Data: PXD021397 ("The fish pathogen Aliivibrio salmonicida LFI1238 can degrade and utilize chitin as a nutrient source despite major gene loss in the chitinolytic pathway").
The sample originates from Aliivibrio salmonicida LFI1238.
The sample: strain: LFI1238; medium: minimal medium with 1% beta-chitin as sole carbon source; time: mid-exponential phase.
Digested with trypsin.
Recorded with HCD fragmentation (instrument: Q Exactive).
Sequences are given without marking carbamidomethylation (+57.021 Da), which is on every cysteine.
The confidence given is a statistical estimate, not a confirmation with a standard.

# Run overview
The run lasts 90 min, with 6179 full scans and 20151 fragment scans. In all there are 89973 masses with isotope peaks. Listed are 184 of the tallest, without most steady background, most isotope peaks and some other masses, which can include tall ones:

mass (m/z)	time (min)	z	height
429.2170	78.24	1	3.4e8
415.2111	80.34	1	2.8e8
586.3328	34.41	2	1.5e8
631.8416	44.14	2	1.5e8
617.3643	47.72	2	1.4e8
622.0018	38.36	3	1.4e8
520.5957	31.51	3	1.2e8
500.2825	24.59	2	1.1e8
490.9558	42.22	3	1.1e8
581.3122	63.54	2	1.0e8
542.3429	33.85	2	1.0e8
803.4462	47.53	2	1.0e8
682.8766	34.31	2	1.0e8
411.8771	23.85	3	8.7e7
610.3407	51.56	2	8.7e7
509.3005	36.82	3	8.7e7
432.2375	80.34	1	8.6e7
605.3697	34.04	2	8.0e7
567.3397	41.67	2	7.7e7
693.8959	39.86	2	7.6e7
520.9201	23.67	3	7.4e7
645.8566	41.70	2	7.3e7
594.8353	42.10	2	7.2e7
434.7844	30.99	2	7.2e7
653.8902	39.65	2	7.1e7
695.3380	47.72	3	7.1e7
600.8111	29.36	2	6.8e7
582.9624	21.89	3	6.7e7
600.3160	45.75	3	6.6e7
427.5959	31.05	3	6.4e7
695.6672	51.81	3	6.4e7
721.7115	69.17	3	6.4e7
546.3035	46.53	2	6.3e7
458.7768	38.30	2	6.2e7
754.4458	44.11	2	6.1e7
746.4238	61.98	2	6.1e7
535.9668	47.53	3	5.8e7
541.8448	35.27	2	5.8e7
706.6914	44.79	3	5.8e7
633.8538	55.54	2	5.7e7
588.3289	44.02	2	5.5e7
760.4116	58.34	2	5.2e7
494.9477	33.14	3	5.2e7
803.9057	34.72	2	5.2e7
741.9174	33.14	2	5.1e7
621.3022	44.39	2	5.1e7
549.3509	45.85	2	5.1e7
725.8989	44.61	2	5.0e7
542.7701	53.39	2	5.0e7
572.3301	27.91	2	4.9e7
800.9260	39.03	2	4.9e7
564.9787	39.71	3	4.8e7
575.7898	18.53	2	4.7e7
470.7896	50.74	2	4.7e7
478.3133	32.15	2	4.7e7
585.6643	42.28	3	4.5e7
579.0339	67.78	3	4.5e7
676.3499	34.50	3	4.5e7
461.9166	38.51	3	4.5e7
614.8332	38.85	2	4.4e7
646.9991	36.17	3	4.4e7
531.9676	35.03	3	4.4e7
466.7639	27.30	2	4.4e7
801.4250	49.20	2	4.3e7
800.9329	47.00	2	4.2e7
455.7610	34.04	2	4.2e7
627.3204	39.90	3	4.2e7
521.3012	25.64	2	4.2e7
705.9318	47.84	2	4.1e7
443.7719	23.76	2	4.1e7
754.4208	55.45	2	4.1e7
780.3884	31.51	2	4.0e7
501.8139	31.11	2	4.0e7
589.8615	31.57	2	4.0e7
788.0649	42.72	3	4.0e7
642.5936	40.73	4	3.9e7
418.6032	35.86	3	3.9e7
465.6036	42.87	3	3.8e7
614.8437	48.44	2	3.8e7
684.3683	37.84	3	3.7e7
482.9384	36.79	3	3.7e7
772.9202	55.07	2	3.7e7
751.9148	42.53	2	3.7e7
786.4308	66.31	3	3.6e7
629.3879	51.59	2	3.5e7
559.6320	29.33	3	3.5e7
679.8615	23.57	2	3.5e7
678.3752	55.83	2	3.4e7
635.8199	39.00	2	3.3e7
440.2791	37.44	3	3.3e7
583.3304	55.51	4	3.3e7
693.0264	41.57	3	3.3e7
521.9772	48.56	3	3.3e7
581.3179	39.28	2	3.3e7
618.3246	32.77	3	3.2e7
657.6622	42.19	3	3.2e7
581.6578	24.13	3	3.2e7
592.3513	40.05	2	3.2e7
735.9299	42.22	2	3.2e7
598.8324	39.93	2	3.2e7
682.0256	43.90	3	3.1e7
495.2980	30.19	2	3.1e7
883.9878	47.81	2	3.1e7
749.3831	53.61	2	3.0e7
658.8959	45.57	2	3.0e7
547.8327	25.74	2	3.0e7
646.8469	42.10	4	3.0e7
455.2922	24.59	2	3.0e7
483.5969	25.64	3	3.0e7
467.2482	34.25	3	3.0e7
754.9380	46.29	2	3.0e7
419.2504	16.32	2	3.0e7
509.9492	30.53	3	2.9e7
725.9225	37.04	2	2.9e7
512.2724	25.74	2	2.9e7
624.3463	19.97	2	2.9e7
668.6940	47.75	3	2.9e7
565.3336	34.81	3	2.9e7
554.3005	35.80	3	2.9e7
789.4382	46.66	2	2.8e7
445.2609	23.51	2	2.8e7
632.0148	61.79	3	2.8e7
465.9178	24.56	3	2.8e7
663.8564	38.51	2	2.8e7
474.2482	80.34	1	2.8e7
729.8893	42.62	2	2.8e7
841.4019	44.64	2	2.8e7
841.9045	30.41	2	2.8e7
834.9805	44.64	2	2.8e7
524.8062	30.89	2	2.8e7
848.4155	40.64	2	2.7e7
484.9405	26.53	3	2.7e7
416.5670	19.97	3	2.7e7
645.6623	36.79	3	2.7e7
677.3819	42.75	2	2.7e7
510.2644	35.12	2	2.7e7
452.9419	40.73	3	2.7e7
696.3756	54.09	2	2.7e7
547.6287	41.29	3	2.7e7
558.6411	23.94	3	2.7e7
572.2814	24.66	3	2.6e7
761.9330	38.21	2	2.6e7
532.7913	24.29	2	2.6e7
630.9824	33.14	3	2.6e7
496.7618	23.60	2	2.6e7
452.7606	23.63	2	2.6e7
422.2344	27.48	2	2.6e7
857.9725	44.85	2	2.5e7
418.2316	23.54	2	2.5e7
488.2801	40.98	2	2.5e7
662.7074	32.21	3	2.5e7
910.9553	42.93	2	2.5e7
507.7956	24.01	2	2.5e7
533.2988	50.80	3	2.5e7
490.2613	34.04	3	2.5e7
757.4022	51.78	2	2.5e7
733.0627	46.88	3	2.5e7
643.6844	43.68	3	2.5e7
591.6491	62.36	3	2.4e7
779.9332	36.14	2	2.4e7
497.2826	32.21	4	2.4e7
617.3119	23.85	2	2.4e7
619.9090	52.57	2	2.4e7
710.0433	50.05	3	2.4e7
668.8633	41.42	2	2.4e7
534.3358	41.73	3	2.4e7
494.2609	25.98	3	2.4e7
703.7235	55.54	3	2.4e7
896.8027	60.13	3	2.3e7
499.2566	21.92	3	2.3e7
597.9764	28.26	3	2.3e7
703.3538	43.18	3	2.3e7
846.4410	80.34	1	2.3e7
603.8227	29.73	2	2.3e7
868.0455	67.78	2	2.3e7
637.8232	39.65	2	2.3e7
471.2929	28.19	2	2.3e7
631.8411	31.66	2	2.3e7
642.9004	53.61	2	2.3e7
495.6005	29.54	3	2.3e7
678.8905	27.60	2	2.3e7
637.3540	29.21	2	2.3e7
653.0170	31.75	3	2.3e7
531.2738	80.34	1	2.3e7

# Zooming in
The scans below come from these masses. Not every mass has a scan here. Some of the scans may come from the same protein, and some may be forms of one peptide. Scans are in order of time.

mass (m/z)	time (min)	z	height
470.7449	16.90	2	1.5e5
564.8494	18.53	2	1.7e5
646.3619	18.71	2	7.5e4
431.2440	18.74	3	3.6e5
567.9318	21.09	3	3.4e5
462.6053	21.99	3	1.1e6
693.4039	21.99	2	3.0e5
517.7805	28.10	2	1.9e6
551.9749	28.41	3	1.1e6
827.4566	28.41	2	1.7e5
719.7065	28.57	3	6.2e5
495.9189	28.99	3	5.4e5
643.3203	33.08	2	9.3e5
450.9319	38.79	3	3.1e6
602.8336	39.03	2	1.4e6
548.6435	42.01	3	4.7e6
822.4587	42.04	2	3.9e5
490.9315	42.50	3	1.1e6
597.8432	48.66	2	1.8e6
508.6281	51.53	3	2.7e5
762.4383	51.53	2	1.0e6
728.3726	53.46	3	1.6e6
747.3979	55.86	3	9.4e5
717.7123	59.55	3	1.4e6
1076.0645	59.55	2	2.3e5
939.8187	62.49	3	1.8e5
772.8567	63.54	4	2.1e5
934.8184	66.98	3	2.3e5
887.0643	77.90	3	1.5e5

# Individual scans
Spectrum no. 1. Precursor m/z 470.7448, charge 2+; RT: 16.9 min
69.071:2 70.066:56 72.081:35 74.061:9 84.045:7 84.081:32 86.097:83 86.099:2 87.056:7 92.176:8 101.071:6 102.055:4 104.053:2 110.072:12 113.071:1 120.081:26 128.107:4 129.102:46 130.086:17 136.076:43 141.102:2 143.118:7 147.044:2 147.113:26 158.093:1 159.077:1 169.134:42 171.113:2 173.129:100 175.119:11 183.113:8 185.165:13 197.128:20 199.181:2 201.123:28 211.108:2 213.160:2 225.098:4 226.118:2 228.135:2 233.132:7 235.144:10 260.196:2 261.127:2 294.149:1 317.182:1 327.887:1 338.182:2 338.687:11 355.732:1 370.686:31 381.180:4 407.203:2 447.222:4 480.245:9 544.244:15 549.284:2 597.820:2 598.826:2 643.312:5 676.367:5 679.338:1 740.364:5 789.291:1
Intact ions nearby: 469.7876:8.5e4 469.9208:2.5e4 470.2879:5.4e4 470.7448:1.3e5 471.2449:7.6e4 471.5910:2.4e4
Ions assigned: y1 147.11, y2 294.15, y3 381.18, y4 544.24, y5 643.31, y6 740.36, y6 2+ 370.69, b2 201.12, y1-H2O 129.10, y1-NH3 130.09, y3-CH4SO 317.18, y4-CH4SO 480.25, y6-CH4SO 676.37, y6-CH4SO 2+ 338.69, b2-H2O 183.11, a2 173.13, internal-PV-CO 169.13, internal-PV 197.13, internal-PVYS 447.22, imm P 70.07, imm V 72.08, imm K-NH3 84.08, imm L/I 86.10, imm M 104.05, imm Y 136.08
Top hit: SIPVYSM(ox)K (confident)
Source protein: Outer membrane assembly protein (VSAL_I2229, B6EIY8)

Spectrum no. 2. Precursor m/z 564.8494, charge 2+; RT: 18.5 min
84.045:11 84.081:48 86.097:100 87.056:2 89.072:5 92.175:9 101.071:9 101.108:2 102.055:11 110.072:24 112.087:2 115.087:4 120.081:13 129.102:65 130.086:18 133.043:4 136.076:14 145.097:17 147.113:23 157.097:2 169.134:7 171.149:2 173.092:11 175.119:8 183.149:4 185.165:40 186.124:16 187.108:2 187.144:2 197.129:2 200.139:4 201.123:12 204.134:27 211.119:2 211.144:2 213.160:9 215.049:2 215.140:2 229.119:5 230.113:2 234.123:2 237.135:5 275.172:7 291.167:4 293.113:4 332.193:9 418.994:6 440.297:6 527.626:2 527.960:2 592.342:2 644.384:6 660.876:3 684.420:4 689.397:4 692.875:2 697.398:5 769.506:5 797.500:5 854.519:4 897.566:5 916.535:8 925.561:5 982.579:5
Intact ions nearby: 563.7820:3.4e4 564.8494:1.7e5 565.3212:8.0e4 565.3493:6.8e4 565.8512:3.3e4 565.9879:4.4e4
Ions assigned: y1 147.11, y2 204.13, y3 275.17, y4 332.19, y6 592.34, y7 689.40, y9 916.54, b2 213.16, b4 440.30, b6 684.42, b7 797.50, b8 854.52, b9 925.56, b10 982.58, y1-H2O 129.10, y1-NH3 130.09, y2-H2O 186.12, y2-NH3 187.11, a2 185.17, a7 769.51, a9 897.57, imm K-NH3 84.08, imm L/I 86.10, imm K 101.11, imm R-NH3 112.09, imm F 120.08
Top hit: VIARPFIGAGK (confident)
Source protein: Phosphopentomutase (deoB, B6ENG5)

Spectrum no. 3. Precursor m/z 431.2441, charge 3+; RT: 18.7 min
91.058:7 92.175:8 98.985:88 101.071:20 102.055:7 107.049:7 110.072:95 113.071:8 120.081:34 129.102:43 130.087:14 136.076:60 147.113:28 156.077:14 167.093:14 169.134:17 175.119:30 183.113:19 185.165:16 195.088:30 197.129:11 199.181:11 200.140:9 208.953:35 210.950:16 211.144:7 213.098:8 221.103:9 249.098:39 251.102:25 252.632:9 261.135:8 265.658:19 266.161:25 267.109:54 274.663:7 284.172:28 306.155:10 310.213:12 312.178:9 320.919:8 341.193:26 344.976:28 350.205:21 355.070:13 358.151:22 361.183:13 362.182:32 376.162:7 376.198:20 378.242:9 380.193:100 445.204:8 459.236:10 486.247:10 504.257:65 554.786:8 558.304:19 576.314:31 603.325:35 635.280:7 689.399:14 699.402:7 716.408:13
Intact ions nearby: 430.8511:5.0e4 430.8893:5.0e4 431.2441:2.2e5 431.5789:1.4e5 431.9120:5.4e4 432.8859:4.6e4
Ions assigned: y1 147.11, y2 284.17, y3 341.19, y4 504.26, y4 2+ 252.63, y5 603.33, y6 716.41, b2 267.11, b3 380.19, b5 576.31, b6 689.40, y1-H2O 129.10, y1-NH3 130.09, y2-H2O 266.16, y4-H2O 486.25, b2-H2O 249.10, b3-H2O 362.18, b4-H2O 459.24, b5-H2O 558.30, a1 102.06, internal-GH-CO 167.09, internal-PV-CO 169.13, internal-GH 195.09, internal-PV 197.13, internal-IP 211.14, internal-IPV 310.21, internal-YGH 358.15, imm H 110.07, imm Y 136.08
Top hit: EHIPVLVYGHK (confident)
Source protein: Phosphopentomutase (deoB, B6ENG5)

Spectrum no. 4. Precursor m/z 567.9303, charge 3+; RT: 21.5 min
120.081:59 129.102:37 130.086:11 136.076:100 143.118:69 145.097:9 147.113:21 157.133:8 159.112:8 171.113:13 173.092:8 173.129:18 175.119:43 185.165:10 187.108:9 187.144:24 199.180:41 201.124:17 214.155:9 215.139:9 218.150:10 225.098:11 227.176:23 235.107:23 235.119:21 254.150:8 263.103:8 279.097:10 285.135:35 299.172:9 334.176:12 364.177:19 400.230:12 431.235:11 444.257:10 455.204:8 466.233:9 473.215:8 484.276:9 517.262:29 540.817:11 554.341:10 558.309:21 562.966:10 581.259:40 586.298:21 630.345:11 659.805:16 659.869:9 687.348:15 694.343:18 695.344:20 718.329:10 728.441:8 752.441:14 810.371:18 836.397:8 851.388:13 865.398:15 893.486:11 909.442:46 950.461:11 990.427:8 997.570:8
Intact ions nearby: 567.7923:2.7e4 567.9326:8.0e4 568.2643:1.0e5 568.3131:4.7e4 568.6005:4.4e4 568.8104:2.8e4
Ions assigned: y1 147.11, y2 218.15, y4 466.23, y5 581.26, y6 694.34, b2 285.14, b4 473.22, b5 586.30, y1-H2O 129.10, y1-NH3 130.09, y2-NH3 201.12, y5-CH4SO 517.26, y6-CH4SO 630.35, b4-H2O 455.20, b9-H2O 990.43, precursor 2+ 851.39, imm F 120.08, imm Y 136.08
Top hit: FHSTLYDGSIDM(ox)TAK (confident)
Source protein: Outer membrane assembly protein (VSAL_I2229, B6EIY8)

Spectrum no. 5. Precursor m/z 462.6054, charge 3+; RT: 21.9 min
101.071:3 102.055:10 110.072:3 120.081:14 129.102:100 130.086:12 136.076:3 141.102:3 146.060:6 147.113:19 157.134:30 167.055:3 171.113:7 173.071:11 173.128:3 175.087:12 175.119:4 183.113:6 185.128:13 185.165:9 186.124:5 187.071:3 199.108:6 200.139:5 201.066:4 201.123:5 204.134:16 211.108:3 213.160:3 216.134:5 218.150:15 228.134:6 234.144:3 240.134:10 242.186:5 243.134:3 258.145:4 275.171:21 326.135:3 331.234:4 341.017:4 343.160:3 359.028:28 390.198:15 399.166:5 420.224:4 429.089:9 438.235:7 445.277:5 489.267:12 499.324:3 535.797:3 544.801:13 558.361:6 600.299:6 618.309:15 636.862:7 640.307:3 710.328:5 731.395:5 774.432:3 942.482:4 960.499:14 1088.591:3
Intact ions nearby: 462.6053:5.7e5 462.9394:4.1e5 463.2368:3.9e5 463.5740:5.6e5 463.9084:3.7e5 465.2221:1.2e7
Ions assigned: y1 147.11, y2 218.15, y3 331.23, y4 445.28, y5 558.36, y7 774.43, y9 960.50, y10 1088.59, y10 2+ 544.80, y12 2+ 636.86, b2 185.13, y1-H2O 129.10, y1-NH3 130.09, y2-H2O 200.14, y2-NH3 201.12, y9-H2O 942.48, y10-H2O 2+ 535.80, a2 157.13, internal-DLN 343.16, imm E 102.06
Top hit: IALKGETDLNIAK (confident)
Source protein: Outer membrane assembly protein (VSAL_I2229, B6EIY8)

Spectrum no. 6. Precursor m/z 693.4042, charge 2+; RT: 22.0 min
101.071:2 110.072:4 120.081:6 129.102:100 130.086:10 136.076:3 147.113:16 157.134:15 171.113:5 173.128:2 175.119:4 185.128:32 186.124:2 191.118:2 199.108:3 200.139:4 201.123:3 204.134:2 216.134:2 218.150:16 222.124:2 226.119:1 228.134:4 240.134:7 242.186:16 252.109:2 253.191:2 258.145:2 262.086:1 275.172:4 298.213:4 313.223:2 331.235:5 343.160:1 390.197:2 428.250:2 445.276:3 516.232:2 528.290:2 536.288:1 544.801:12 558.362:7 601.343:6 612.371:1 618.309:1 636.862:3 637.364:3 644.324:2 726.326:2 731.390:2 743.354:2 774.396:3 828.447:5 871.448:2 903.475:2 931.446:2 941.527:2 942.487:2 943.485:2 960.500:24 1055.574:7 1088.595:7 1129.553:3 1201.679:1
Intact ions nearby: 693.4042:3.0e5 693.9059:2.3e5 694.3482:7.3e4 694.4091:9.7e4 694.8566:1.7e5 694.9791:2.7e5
Same neutral mass as scan 5, in a different charge state and at about the same time. Recurring here: scan 5's y2, y3, y4, y5, y9, y10, y10 2+ and y12 2+.
Ions assigned: y1 147.11, y2 218.15, y3 331.24, y4 445.28, y5 558.36, y8 903.48, y9 960.50, y10 1088.60, y10 2+ 544.80, y11 1201.68, y11 2+ 601.34, y12 2+ 636.86, b2 185.13, b3 298.21, b6 612.37, b8 828.45, b9 941.53, b10 1055.57, b10 2+ 528.29, y1-H2O 129.10, y1-NH3 130.09, y2-H2O 200.14, y2-NH3 201.12, y3-H2O 313.22, y4-NH3 428.25, y9-H2O 942.49, y10-NH3 2+ 536.29, a2 157.13, internal-KG 186.12, internal-LN 228.13, internal-LK 242.19, internal-DLN 343.16, y12 2+ isotope 637.36
Top hit: IALKGETDLNIAK (confident)
Source protein: Outer membrane assembly protein (VSAL_I2229, B6EIY8)

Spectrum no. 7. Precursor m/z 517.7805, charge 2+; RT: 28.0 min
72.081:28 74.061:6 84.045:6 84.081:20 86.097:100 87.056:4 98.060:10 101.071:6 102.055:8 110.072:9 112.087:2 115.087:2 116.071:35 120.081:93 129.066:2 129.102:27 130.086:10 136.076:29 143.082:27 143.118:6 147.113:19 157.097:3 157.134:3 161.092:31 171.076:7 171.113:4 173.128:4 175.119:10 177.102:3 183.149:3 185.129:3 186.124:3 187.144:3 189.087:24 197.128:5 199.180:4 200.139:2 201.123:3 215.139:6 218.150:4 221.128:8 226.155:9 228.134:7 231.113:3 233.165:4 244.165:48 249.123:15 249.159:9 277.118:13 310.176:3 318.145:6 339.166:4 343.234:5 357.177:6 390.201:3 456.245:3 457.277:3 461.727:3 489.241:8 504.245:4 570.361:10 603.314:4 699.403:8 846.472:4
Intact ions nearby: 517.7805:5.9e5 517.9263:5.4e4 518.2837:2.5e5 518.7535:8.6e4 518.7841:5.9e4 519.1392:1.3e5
Ions assigned: y1 147.11, y2 244.17, y3 343.23, y4 457.28, y5 570.36, y6 699.40, y7 846.47, b2 189.09, y1-H2O 129.10, y1-NH3 130.09, y2-H2O 226.16, b2-H2O 171.08, b3-H2O 318.15, a2 161.09, internal-VP 197.13, internal-LN-CO 200.14, internal-TF-CO 221.13, internal-LN 228.13, internal-TF-H2O 231.11, internal-TF 249.12, internal-FE 277.12, internal-ELN-H2O 339.17, internal-ELN 357.18, internal-FEL 390.20, internal-ELNV 456.25, internal-FELN 504.25, imm V 72.08, imm T 74.06, imm E-H2O 84.05, imm K-NH3 84.08, imm L/I 86.10, imm N 87.06, imm E 102.06, imm F 120.08
Top hit: STFELNVPK (confident)
Source protein: Outer membrane assembly protein (VSAL_I2229, B6EIY8)

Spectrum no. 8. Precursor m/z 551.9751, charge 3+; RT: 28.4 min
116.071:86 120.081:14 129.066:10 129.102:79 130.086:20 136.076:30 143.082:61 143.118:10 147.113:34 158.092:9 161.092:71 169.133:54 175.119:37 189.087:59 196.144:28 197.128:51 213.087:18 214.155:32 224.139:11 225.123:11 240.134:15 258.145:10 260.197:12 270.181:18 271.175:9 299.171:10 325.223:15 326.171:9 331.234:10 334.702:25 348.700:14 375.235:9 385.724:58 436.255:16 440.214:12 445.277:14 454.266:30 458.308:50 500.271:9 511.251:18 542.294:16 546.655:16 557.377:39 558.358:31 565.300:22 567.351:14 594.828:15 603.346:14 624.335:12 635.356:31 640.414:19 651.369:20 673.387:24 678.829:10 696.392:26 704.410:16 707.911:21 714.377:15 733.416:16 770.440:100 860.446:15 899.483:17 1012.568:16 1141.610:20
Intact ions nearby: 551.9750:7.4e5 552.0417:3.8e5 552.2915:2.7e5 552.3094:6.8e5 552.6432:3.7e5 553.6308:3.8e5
Ions assigned: y1 147.11, y2 260.20, y3 331.23, y4 445.28, y5 558.36, y6 673.39, y7 770.44, y7 2+ 385.72, y8 899.48, y9 1012.57, y10 1141.61, y11 2+ 635.36, y13 2+ 733.42, b2 189.09, y1-H2O 129.10, y1-NH3 130.09, b6-H2O 624.34, a2 161.09, a3 258.15, internal-LNA 299.17, internal-PVK 325.22, internal-PDL 326.17, internal-PDLN 440.21, internal-PVKE 454.27, internal-KEIE 500.27, internal-PDLNA 511.25, internal-PVKEI 567.35, internal-PVKEIE 696.39
Top hit: STPVKEIEPDLNALK (confident)
Source protein: Outer membrane assembly protein (VSAL_I2229, B6EIY8)

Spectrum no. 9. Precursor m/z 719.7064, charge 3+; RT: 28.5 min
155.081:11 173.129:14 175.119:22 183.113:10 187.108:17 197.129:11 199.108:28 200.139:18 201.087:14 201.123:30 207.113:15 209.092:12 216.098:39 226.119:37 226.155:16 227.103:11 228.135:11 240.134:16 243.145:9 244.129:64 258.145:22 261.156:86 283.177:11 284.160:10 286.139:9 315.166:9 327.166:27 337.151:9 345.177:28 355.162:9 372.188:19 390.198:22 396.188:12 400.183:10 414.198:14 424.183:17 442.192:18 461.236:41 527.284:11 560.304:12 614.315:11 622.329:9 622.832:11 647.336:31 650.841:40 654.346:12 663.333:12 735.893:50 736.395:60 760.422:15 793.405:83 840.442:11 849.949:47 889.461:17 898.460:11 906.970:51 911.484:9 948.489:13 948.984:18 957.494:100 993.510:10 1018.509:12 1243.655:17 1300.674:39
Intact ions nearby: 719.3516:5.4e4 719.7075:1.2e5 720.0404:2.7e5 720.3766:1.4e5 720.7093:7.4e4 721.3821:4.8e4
Ions assigned: y2 261.16, y3 390.20, y4 461.24, y5 560.30, y6 647.34, y7 760.42, y8 889.46, y9 1018.51, y11 1243.66, y11 2+ 622.33, y12 1300.67, y12 2+ 650.84, y14 2+ 735.89, y15 2+ 793.41, y16 2+ 849.95, y17 2+ 906.97, y18 2+ 957.49, b3 244.13, b4 345.18, b19 2+ 948.98, y2-H2O 243.15, y3-H2O 372.19, y6-H2O 2+ 315.17, y17-NH3 2+ 898.46, y18-H2O 2+ 948.49, b3-H2O 226.12, b4-H2O 327.17, b5-NH3 442.19, internal-GP 155.08, internal-VT-CO 173.13, internal-VT-H2O 183.11, internal-SV 187.11, internal-NL-CO 200.14, internal-AE 201.09, internal-VT 201.12, internal-TN 216.10, internal-PK 226.16, internal-NL 228.14, internal-KE-H2O 240.13, internal-KE 258.15, internal-GPK 283.18, internal-LDG 286.14, internal-NLDG 400.18, internal-VAEN 414.20, y11 2+ isotope 622.83, y14 2+ isotope 736.40
Top hit: SGVTNLDGIGPKEEISVAENK (confident)
Source protein: Outer membrane assembly protein (VSAL_I2229, B6EIY8)

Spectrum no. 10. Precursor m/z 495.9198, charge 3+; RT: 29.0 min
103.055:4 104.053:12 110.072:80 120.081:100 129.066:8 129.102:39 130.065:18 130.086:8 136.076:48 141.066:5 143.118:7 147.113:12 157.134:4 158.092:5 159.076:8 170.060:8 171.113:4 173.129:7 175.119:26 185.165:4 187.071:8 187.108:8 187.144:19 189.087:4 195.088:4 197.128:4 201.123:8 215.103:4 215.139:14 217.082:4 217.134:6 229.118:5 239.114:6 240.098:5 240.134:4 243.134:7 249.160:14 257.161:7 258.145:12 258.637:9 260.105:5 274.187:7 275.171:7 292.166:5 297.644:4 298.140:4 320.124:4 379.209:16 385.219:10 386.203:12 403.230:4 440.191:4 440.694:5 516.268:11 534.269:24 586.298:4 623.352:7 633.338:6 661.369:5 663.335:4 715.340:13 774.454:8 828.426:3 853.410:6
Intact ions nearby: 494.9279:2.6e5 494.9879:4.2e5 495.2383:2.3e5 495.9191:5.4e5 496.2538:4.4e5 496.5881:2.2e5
Ions assigned: y1 147.11, y2 275.17, y3 403.23, y4 534.27, y5 633.34, b2 292.17, b7 853.41, y1-H2O 129.10, y1-NH3 130.09, y2-H2O 257.16, y2-NH3 258.15, y3-H2O 385.22, y3-NH3 386.20, internal-FGD 320.12, imm M 104.05, imm F 120.08, imm Y 136.08
Top hit: YKLEFGDVMQQK (confident)
Source protein: Outer membrane assembly protein (VSAL_I2229, B6EIY8)

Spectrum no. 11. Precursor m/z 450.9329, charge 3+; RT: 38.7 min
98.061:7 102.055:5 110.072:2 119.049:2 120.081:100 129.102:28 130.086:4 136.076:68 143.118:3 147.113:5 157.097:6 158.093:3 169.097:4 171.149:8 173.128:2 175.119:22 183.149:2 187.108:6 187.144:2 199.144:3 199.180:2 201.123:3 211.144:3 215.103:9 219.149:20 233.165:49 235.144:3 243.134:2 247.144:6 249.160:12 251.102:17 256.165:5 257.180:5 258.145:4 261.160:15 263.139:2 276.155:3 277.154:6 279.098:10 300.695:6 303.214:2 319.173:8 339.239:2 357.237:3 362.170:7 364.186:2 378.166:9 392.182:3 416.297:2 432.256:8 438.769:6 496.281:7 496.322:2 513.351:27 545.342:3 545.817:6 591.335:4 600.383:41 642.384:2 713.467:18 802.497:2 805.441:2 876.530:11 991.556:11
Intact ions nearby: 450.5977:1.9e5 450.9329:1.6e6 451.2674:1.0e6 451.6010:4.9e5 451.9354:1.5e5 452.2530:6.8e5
Ions assigned: y1 175.12, y2 303.21, y3 416.30, y4 513.35, y4 2+ 257.18, y5 600.38, y5 2+ 300.70, y6 713.47, y6 2+ 357.24, y7 876.53, y7 2+ 438.77, y8 991.56, y8 2+ 496.28, y9 2+ 545.82, b2 261.16, y1-NH3 158.09, y4-NH3 496.32, a2 233.17, internal-LS-CO 173.13, internal-PL-CO 183.15, internal-VD-CO 187.11, internal-LS 201.12, internal-PL 211.14, internal-VD 215.10, internal-FV-CO 219.15, internal-FV 247.14, internal-YL-CO 249.16, internal-DY-CO 251.10, internal-YL 277.15, internal-DY 279.10, internal-PLK 339.24, internal-FVD 362.17, internal-YLS 364.19, internal-VDY 378.17, internal-DYL 392.18, imm F 120.08, imm Y 136.08
Top hit: LFVDYLSPLKR (confident)
Source protein: Peptide deformylase (def, B6EP21)

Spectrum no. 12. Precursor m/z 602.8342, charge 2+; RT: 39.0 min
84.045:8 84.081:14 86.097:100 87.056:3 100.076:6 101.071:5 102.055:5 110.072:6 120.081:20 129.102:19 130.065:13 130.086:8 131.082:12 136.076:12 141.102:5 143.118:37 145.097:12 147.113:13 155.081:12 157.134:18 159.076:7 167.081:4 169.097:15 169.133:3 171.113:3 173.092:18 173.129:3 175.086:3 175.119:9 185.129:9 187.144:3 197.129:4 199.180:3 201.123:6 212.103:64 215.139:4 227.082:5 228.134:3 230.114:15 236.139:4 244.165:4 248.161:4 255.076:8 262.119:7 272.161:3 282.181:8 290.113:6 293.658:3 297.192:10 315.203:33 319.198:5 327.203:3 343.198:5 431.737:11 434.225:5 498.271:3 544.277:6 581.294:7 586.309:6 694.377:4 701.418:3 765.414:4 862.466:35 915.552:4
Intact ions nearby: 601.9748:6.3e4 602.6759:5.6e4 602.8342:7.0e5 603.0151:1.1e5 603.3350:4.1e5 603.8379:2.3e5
Ions assigned: y1 147.11, y2 248.16, y3 319.20, y4 434.23, y5 581.29, y6 694.38, y7 765.41, y8 862.47, y8 2+ 431.74, b2 173.09, b3 230.11, b4 343.20, y1-H2O 129.10, y1-NH3 130.09, b2-H2O 155.08, b3-H2O 212.10, a2 145.10, a4 315.20, internal-TG-CO 131.08, internal-PA-CO 141.10, internal-GI-CO 143.12, internal-AL-CO 157.13, internal-TG 159.08, internal-PA 169.10, internal-GI 171.11, internal-AL 185.13, internal-TGI 272.16, internal-IPA 282.18, internal-PALFD 544.28, imm K-NH3 84.08, imm L/I 86.10, imm F 120.08
Top hit: ATGIPALFDATK (confident)
Source protein: Phosphopentomutase (deoB, B6ENG5)

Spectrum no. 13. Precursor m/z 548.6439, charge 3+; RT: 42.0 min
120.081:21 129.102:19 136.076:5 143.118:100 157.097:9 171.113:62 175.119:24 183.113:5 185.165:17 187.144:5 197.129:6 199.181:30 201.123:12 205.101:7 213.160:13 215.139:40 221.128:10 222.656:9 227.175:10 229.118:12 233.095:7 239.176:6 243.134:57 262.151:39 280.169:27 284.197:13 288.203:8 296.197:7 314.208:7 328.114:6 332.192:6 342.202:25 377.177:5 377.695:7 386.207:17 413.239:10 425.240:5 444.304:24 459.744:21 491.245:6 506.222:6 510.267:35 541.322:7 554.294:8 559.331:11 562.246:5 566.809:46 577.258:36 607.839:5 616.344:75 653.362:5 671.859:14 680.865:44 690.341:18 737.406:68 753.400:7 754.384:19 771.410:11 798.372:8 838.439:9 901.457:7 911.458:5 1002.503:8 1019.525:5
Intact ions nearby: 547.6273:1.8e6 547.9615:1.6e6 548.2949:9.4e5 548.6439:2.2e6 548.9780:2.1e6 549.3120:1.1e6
Ions assigned: y1 175.12, y2 288.20, y3 444.30, y3 2+ 222.66, y4 559.33, y4 2+ 280.17, y6 771.41, y6 2+ 386.21, y7 2+ 459.74, y8 1019.53, y8 2+ 510.27, y9 2+ 566.81, y10 2+ 616.34, y11 2+ 680.87, y12 2+ 737.41, b2 171.11, b3 284.20, b4 413.24, y4-H2O 541.32, y6-H2O 753.40, y6-NH3 754.38, y6-NH3 2+ 377.70, y7-NH3 901.46, y8-NH3 1002.50, y11-H2O 2+ 671.86, a2 143.12, internal-VL-CO 185.17, internal-LT-CO 187.14, internal-LT-H2O 197.13, internal-EV-CO 201.12, internal-VL 213.16, internal-LT 215.14, internal-EV 229.12, internal-LE 243.13, internal-VLT-H2O 296.20, internal-VLT 314.21, internal-PDD 328.11, internal-VLE 342.20, imm F 120.08
Top hit: AVLEVLTFPDDRLR (confident)
Source protein: Peptide deformylase (def, B6EP21)
Probably co-isolated: TPINQVANIIAEDSR (3+), giving y2 262.15, y3 377.18, y4 506.22, b5 554.29, y5 577.26, b6 653.36, y6 690.34, b8 838.44

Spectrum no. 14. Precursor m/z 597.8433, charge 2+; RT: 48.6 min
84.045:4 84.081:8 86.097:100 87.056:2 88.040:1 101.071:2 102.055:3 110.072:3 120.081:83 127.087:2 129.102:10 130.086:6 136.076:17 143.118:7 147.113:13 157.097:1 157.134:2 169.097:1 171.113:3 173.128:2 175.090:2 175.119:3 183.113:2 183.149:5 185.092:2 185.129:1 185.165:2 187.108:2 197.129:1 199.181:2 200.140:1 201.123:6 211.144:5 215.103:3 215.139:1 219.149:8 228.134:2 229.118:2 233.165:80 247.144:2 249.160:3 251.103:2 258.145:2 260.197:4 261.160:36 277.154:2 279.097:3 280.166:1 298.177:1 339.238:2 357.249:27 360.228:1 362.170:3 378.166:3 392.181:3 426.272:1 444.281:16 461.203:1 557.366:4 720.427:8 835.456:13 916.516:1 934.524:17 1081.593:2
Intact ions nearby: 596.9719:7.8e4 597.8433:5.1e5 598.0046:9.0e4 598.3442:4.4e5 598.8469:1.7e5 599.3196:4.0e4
Relative to scan 11, this peptide measures about 156.10 Da lighter. The peaks in common include that scan's b2. Shifted by that mass: that scan's y2 to 147.11 (y1 here), y3 to 260.20 (y2 here), y4 to 357.25 (y3 here), y5 to 444.28 (y4 here), y6 to 557.37 (y5 here).
Ions assigned: y1 147.11, y2 260.20, y3 357.25, y4 444.28, y5 557.37, y6 720.43, y7 835.46, y8 934.52, y9 1081.59, b2 261.16, b3 360.23, y1-H2O 129.10, y1-NH3 130.09, y3-H2O 339.24, y4-H2O 426.27, y8-H2O 916.52, a2 233.17, internal-SP-CO 157.10, internal-LS-CO 173.13, internal-LS-H2O 183.11, internal-PL-CO 183.15, internal-SP 185.09, internal-VD-CO 187.11, internal-LS 201.12, internal-PL 211.14, internal-VD 215.10, internal-FV-CO 219.15, internal-FV 247.14, internal-YL-CO 249.16, internal-DY-CO 251.10, internal-YL 277.15, internal-DY 279.10, internal-LSP-H2O 280.17, internal-LSP 298.18, internal-FVD 362.17, internal-VDY 378.17, internal-DYL 392.18, imm K-NH3 84.08, imm L/I 86.10, imm D 88.04, imm F 120.08, imm Y 136.08
Top hit: LFVDYLSPLK (confident)
Source protein: Peptide deformylase (def, B6EP21)

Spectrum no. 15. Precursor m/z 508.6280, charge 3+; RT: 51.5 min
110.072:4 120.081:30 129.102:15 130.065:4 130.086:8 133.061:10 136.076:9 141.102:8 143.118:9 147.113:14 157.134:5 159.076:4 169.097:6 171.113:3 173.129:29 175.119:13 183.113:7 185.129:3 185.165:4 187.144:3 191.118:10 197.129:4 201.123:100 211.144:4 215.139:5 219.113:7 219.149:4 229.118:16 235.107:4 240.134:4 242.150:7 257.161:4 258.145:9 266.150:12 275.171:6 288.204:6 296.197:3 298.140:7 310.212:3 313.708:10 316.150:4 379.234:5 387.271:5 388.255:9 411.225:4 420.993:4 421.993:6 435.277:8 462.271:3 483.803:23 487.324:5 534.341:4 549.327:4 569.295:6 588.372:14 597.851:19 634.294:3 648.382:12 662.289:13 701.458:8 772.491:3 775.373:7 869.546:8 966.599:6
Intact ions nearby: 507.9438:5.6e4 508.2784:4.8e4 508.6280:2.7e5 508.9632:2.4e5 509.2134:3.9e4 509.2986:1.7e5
Ions assigned: y1 147.11, y2 275.17, y3 388.26, y4 487.32, y5 588.37, y6 701.46, y7 772.49, y8 869.55, y8 2+ 435.28, y9 966.60, y9 2+ 483.80, y12 2+ 648.38, b2 229.12, b3 316.15, y1-H2O 129.10, y1-NH3 130.09, y2-H2O 257.16, y2-NH3 258.15, b3-H2O 298.14, b4-H2O 411.23, a2 201.12, internal-PA-CO 141.10, internal-AI-CO 157.13, internal-PA 169.10, internal-AI 185.13, internal-IT-CO 187.14, internal-IT-H2O 197.13, internal-IT 215.14, internal-LQ 242.15, internal-PPA 266.15, internal-PPAI 379.23
Top hit: DLSLEPPAITVLQK (confident)
Source protein: Phosphopentomutase (deoB, B6ENG5)
Probably co-isolated: DFRNEIVNFVLR (3+), giving y1 175.12, y2 288.20, y3 387.27, y4 534.34, b5 662.29, b6 775.37

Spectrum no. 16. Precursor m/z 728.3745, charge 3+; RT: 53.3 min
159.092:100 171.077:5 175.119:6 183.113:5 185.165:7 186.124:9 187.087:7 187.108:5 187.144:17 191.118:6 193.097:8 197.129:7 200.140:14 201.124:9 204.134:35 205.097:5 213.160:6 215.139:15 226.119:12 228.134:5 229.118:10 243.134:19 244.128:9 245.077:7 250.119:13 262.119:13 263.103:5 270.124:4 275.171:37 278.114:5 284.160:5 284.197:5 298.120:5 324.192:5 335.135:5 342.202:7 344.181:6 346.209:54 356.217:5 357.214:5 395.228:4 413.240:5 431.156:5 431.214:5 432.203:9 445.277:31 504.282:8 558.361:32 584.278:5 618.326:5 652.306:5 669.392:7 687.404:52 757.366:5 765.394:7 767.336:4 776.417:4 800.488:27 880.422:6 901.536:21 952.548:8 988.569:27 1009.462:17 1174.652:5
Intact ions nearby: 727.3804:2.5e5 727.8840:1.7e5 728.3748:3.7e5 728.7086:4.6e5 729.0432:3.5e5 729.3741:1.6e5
Ions assigned: y2 204.13, y3 275.17, y4 346.21, y5 445.28, y6 558.36, y7 687.40, y8 800.49, y9 901.54, y10 988.57, y11 1174.65, b2 229.12, b3 357.21, b4 504.28, b5 618.33, b6 765.39, b7 880.42, b8 1009.46, y2-H2O 186.12, y2-NH3 187.11, y7-H2O 669.39, b4-NH3 2+ 244.13, b7-NH3 2+ 432.20, a2 201.12, internal-LV-CO 185.17, internal-TL-CO 187.14, internal-TL-H2O 197.13, internal-LV 213.16, internal-TL 215.14, internal-LE 243.13, internal-DE 245.08, internal-FN 262.12, internal-FD 263.10, internal-LVA 284.20, internal-ELV-H2O 324.19, internal-ELV 342.20, internal-TLE 344.18, internal-LEL 356.22, internal-ELVA 413.24, internal-DEW 431.16, internal-STLE 431.21, imm W 159.09
Top hit: IDKFNFDEWSTLELVAAGK (confident)
Source protein: Outer membrane assembly protein (VSAL_I2229, B6EIY8)

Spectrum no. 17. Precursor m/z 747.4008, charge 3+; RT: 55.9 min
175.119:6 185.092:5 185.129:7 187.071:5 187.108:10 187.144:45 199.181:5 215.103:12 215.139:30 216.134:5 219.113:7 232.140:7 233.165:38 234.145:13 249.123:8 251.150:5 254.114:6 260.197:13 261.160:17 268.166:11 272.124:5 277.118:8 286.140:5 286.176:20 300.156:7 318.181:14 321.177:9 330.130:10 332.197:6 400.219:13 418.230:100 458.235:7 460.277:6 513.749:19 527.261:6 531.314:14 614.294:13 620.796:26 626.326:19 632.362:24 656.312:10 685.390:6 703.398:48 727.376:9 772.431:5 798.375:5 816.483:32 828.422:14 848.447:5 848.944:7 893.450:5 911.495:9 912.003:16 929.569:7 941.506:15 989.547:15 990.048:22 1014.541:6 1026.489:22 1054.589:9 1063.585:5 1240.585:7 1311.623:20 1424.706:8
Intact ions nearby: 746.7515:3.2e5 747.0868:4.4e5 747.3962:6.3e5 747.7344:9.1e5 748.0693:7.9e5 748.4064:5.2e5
Ions assigned: y2 234.15, y3 321.18, y4 418.23, y5 531.31, y6 632.36, y7 703.40, y8 816.48, y9 929.57, b2 277.12, b4 527.26, b5 614.29, b7 798.38, b9 1026.49, b9 2+ 513.75, b11 1240.59, b11 2+ 620.80, b12 1311.62, b12 2+ 656.31, b13 1424.71, y2-H2O 216.13, y4-H2O 400.22, y7-H2O 685.39, b8-H2O 893.45, a2 249.12, internal-SP 185.09, internal-AL 185.13, internal-DA 187.07, internal-DV-CO 187.11, internal-DV 215.10, internal-LH 251.15, internal-SPS-H2O 254.11, internal-SPS 272.12, internal-VDA 286.14, internal-DAL 300.16, internal-DVD 330.13
Top hit: FELHSPSIDVDALLATLPSSK (confident)
Source protein: Outer membrane assembly protein (VSAL_I2229, B6EIY8)
Probably co-isolated: TLAFLAATFNHLLTTPAPEGR (3+), giving y1 175.12, b2 215.14, y2 232.14, b3 286.18, y4 458.24, y6 626.33, y7 727.38, y8 828.42, y9 941.51, y10 1054.59

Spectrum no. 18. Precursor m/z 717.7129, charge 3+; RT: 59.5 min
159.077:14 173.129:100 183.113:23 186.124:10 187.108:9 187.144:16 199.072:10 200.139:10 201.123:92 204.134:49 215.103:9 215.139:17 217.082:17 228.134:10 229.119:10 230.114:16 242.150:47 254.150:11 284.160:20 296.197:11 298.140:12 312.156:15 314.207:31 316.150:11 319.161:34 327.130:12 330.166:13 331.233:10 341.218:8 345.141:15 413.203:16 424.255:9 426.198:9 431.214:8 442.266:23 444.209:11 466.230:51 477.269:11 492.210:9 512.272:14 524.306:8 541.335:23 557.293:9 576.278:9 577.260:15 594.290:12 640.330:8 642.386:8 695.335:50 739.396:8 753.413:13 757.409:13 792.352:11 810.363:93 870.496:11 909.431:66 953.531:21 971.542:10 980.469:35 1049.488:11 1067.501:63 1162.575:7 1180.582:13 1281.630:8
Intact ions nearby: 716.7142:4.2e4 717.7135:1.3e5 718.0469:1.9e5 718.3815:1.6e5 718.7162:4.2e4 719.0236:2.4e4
Ions assigned: y2 204.13, y3 319.16, y4 466.23, y5 594.29, y6 695.34, y7 810.36, y8 909.43, y9 980.47, y10 1067.50, y11 1180.58, y12 1281.63, b2 201.12, b3 314.21, b4 442.27, b5 541.34, b6 642.39, b7 757.41, b8 870.50, b9 971.54, y2-H2O 186.12, y2-NH3 187.11, y5-H2O 576.28, y5-NH3 577.26, y7-H2O 792.35, y10-H2O 1049.49, y11-H2O 1162.58, b2-H2O 183.11, b3-H2O 296.20, b4-H2O 424.26, b5-NH3 524.31, b7-H2O 739.40, b9-H2O 953.53, a2 173.13, internal-SA 159.08, internal-LT-CO 187.14, internal-TD-H2O 199.07, internal-QV-CO 200.14, internal-VD 215.10, internal-LT 215.14, internal-TD 217.08, internal-QV 228.13, internal-DL 229.12, internal-TQ 230.11, internal-LQ 242.15, internal-VTD-H2O 298.14, internal-TDL-H2O 312.16, internal-VTD 316.15, internal-DTQ-H2O 327.13, internal-TDL 330.17, internal-LQV 341.22, internal-DTQ 345.14, internal-TDLT 431.21, internal-QVTD 444.21, internal-DTQF 492.21
Top hit: SLLQVTDLTLSAVDTQFDGK (confident)
Source protein: Outer membrane assembly protein (VSAL_I2229, B6EIY8)

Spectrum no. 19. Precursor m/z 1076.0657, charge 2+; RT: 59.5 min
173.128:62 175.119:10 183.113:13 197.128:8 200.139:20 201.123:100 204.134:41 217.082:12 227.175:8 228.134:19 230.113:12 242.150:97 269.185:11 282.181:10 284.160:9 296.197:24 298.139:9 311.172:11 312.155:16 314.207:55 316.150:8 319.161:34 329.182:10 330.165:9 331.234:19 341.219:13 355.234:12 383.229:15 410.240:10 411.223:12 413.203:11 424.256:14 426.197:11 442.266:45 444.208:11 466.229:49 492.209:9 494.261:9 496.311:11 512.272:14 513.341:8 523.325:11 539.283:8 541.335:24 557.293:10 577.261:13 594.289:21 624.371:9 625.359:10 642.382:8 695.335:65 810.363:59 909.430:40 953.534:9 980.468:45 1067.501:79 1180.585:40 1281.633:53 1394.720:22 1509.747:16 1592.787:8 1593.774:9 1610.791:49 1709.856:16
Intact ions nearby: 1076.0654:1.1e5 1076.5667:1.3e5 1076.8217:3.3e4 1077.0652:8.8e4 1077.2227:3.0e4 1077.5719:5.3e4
Same neutral mass as scan 18, in a different charge state and at about the same time. The peaks in common include scan 18's y5, y6, y7, y8, y9, y10, y11 and y12.
Ions assigned: y2 204.13, y3 319.16, y4 466.23, y5 594.29, y6 695.34, y7 810.36, y8 909.43, y9 980.47, y10 1067.50, y11 1180.59, y12 1281.63, y13 1394.72, y14 1509.75, y15 1610.79, y16 1709.86, b2 201.12, b3 314.21, b4 442.27, b5 541.34, b6 642.38, y5-NH3 577.26, y15-H2O 1592.79, y15-NH3 1593.77, b2-H2O 183.11, b3-H2O 296.20, b4-H2O 424.26, b5-H2O 523.33, b6-H2O 624.37, b6-NH3 625.36, b9-H2O 953.53, a2 173.13, a5 513.34, internal-QV-CO 200.14, internal-TD 217.08, internal-LL 227.18, internal-QV 228.13, internal-TQ 230.11, internal-LQ 242.15, internal-VTD-H2O 298.14, internal-QVT-H2O 311.17, internal-TDL-H2O 312.16, internal-VTD 316.15, internal-QVT 329.18, internal-TDL 330.17, internal-LQV 341.22, internal-LLQ 355.23, internal-QVTD 444.21, internal-DTQF 492.21
Top hit: SLLQVTDLTLSAVDTQFDGK (confident)
Source protein: Outer membrane assembly protein (VSAL_I2229, B6EIY8)

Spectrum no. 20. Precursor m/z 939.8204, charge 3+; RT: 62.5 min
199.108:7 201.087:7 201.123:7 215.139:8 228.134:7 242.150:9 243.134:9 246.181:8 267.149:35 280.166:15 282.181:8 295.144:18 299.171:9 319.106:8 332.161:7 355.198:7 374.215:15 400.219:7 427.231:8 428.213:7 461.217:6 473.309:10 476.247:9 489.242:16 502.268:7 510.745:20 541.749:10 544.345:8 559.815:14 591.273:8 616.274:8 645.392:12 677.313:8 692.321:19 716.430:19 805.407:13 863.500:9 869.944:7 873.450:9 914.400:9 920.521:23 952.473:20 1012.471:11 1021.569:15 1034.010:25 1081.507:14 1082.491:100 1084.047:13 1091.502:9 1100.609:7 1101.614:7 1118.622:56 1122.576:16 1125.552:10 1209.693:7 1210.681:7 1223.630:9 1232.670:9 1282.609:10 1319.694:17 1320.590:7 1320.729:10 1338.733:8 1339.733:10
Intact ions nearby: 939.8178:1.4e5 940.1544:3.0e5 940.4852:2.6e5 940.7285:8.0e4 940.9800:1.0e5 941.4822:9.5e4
Ions assigned: y2 246.18, y4 473.31, y5 544.35, y6 645.39, y7 716.43, y8 863.50, y9 920.52, y10 1021.57, y11 1118.62, y11 2+ 559.82, y12 1232.67, y13 1319.69, b2 295.14, y11-H2O 1100.61, b4-H2O 461.22, a2 267.15, internal-ANL 299.17, internal-GNM(ox) 319.11, internal-FPS 332.16, internal-PSIG 355.20, internal-TANL 400.22, internal-PSIGF 502.27, y11-H2O isotope 1101.61
Top hit: FFPSIGFSIGNM(ox)ALSNPTGFATANLVK (fairly confident)
Source protein: Outer membrane assembly protein (VSAL_I2229, B6EIY8)
Probably co-isolated: VTAERNPEDLKWDAINVDVVAEATGLFLTDETAR (4+), giving b2 201.12, y4 476.25, y5 591.27, y6 692.32, y7 805.41, y8 952.47, b9 1012.47, y10 1122.58, b10 1125.55, y11 1223.63

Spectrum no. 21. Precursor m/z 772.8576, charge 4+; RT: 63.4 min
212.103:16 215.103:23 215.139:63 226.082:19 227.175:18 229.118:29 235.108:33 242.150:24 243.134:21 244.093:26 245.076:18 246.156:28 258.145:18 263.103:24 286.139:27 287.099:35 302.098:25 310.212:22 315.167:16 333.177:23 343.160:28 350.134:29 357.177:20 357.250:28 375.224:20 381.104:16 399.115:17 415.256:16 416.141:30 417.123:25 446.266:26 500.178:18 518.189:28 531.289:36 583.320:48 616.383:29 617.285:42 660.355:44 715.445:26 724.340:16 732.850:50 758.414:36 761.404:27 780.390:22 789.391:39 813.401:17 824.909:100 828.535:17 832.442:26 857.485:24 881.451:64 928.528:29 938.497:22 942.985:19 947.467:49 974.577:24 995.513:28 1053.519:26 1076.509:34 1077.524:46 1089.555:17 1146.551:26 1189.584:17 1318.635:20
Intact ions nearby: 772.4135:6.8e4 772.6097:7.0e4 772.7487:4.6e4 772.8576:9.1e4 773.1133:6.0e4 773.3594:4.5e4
Ions assigned: y3 333.18, y5 583.32, y9 1077.52, y12 2+ 732.85, y13 2+ 789.39, y14 2+ 824.91, y15 2+ 881.45, y17 2+ 995.51, y21 3+ 813.40, b3 287.10, b4 416.14, y3-H2O 315.17, y12-NH3 2+ 724.34, y13-H2O 2+ 780.39, b4-NH3 399.12, internal-DAD 302.10, internal-SFD 350.13, internal-DADD 417.12
Top hit: DGNEFSFDADDLLAICVQHELDHLEGK at M+1 (fairly confident)
Source protein: Peptide deformylase (def, B6EP21)

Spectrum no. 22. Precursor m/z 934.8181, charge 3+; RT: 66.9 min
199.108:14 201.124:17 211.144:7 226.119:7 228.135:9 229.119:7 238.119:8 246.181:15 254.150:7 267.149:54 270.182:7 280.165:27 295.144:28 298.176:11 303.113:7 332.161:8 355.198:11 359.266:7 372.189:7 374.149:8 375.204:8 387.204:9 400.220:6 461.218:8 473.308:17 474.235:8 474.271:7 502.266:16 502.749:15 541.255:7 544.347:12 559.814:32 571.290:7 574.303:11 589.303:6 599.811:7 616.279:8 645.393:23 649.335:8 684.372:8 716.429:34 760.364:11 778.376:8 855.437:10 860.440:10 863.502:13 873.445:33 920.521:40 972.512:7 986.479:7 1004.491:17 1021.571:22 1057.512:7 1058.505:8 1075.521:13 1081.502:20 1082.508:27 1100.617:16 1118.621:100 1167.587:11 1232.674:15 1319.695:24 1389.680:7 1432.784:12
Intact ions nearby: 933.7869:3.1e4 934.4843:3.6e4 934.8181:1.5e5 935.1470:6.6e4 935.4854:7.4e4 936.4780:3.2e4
Ions assigned: y2 246.18, y3 359.27, y4 473.31, y5 544.35, y6 645.39, y7 716.43, y8 863.50, y9 920.52, y10 1021.57, y11 1118.62, y11 2+ 559.81, y12 1232.67, y13 1319.70, y14 1432.78, b2 295.14, b6 649.34, b11 1167.59, y11-H2O 1100.62, b4-H2O 461.22, b5-H2O 574.30, a2 267.15, internal-PT 199.11, internal-SI 201.12, internal-NL 228.14, internal-PSI-H2O 280.17, internal-PSI 298.18, internal-GNM 303.11, internal-FPS 332.16, internal-PSIG 355.20, internal-SIGN 372.19, internal-GNMA 374.15, internal-TANL 400.22, internal-PTGFA 474.24, internal-PSIGF 502.27
Top hit: FFPSIGFSIGNMALSNPTGFATANLVK at M+1 (confident)
Source protein: Outer membrane assembly protein (VSAL_I2229, B6EIY8)

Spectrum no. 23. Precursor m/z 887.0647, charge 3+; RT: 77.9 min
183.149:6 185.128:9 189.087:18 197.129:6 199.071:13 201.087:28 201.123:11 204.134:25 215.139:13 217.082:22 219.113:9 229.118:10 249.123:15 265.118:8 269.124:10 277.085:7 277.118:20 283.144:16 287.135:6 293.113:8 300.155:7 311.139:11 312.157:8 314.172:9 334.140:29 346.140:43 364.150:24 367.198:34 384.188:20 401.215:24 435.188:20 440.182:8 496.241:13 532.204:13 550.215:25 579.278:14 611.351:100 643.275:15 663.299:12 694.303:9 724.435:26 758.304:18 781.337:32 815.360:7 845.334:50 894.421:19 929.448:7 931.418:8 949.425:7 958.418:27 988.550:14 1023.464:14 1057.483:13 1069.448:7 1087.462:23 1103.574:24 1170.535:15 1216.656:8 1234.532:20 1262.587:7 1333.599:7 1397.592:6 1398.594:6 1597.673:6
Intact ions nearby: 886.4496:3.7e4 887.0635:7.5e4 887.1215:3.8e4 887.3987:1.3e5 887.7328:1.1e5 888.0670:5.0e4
Ions assigned: y2 204.13, y3 367.20, y4 496.24, y5 643.28, y6 758.30, y7 845.33, y8 958.42, y9 1087.46, y10 1234.53, y11 1397.59, y13 1597.67, b2 217.08, b3 364.15, b4 435.19, b5 550.22, b6 663.30, b9 949.43, b12 1262.59, y5-CH4SO 579.28, y6-CH4SO 694.30, y7-CH4SO 781.34, y8-CH4SO 894.42, y9-CH4SO 1023.46, y9-H2O 1069.45, y10-CH4SO 1170.54, y11-CH4SO 1333.60, b2-H2O 199.07, b3-H2O 346.14, b5-H2O 532.20, b9-H2O 931.42, a2 189.09, internal-LA 185.13, internal-TL-H2O 197.13, internal-AE 201.09, internal-IS 201.12, internal-TL 215.14, internal-FA 219.11, internal-DI 229.12, internal-TF 249.12, internal-EY-CO 265.12, internal-GQT-H2O 269.12, internal-M(ox)E 277.09, internal-FE 277.12, internal-YF-CO 283.14, internal-GQT 287.14, internal-EY 293.11, internal-ADI 300.16, internal-YF 311.14, internal-LAE 314.17, internal-FAD 334.14, internal-EYF 440.18, y11 isotope 1398.59
Top hit: DTFADIGQTLAEYFEISDM(ox)EYGK (confident)
Source protein: Phosphopentomutase (deoB, B6ENG5)

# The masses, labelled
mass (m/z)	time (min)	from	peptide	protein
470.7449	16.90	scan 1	SIPVYSM(ox)K	Outer membrane assembly protein (B6EIY8)
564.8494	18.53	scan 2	VIARPFIGAGK	deoB
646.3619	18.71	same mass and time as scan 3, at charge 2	EHIPVLVYGHK	deoB
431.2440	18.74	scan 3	EHIPVLVYGHK	deoB
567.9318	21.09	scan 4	FHSTLYDGSIDM(ox)TAK	Outer membrane assembly protein (B6EIY8)
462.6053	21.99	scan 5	IALKGETDLNIAK	Outer membrane assembly protein (B6EIY8)
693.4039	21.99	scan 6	IALKGETDLNIAK	Outer membrane assembly protein (B6EIY8)
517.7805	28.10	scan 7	STFELNVPK	Outer membrane assembly protein (B6EIY8)
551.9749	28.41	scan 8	STPVKEIEPDLNALK	Outer membrane assembly protein (B6EIY8)
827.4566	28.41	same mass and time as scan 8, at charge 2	STPVKEIEPDLNALK	Outer membrane assembly protein (B6EIY8)
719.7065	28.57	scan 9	SGVTNLDGIGPKEEISVAENK	Outer membrane assembly protein (B6EIY8)
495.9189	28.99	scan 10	YKLEFGDVMQQK	Outer membrane assembly protein (B6EIY8)
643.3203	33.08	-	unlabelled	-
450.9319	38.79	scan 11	LFVDYLSPLKR	def
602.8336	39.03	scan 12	ATGIPALFDATK	deoB
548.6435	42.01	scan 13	AVLEVLTFPDDRLR	def
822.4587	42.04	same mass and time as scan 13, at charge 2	AVLEVLTFPDDRLR	def
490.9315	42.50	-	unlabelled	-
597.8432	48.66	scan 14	LFVDYLSPLK	def
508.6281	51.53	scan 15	DLSLEPPAITVLQK	deoB
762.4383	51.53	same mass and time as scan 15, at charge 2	DLSLEPPAITVLQK	deoB
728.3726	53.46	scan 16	IDKFNFDEWSTLELVAAGK	Outer membrane assembly protein (B6EIY8)
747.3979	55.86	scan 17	FELHSPSIDVDALLATLPSSK	Outer membrane assembly protein (B6EIY8)
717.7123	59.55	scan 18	SLLQVTDLTLSAVDTQFDGK	Outer membrane assembly protein (B6EIY8)
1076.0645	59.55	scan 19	SLLQVTDLTLSAVDTQFDGK	Outer membrane assembly protein (B6EIY8)
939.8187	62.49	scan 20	FFPSIGFSIGNM(ox)ALSNPTGFATANLVK	Outer membrane assembly protein (B6EIY8)
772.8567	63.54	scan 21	DGNEFSFDADDLLAICVQHELDHLEGK at M+1	def
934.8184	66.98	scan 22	FFPSIGFSIGNMALSNPTGFATANLVK at M+1	Outer membrane assembly protein (B6EIY8)
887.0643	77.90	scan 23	DTFADIGQTLAEYFEISDM(ox)EYGK	deoB

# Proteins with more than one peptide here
- Scans 1, 4, 5, 6, 7, 8, 9, 10, 16, 17, 18, 19, 20 and 22: 11 peptides of Outer membrane assembly protein (VSAL_I2229, B6EIY8). These scans cover residues 61-87, 124-144, 230-242, 272-290, 300-308, 349-368, 381-401, 418-432, 471-485, 491-498 and 670-681 of its 719 residues.
- Scans 2, 3, 12, 15 and 23: 5 peptides of Phosphopentomutase (deoB, B6ENG5). These scans cover residues 210-220, 231-244, 274-285, 361-371 and 381-403 of its 406 residues.
- Scans 11, 13, 14 and 21: 4 peptides of Peptide deformylase (def, B6EP21). These scans cover residues 2-15 and 115-152 of its 169 residues.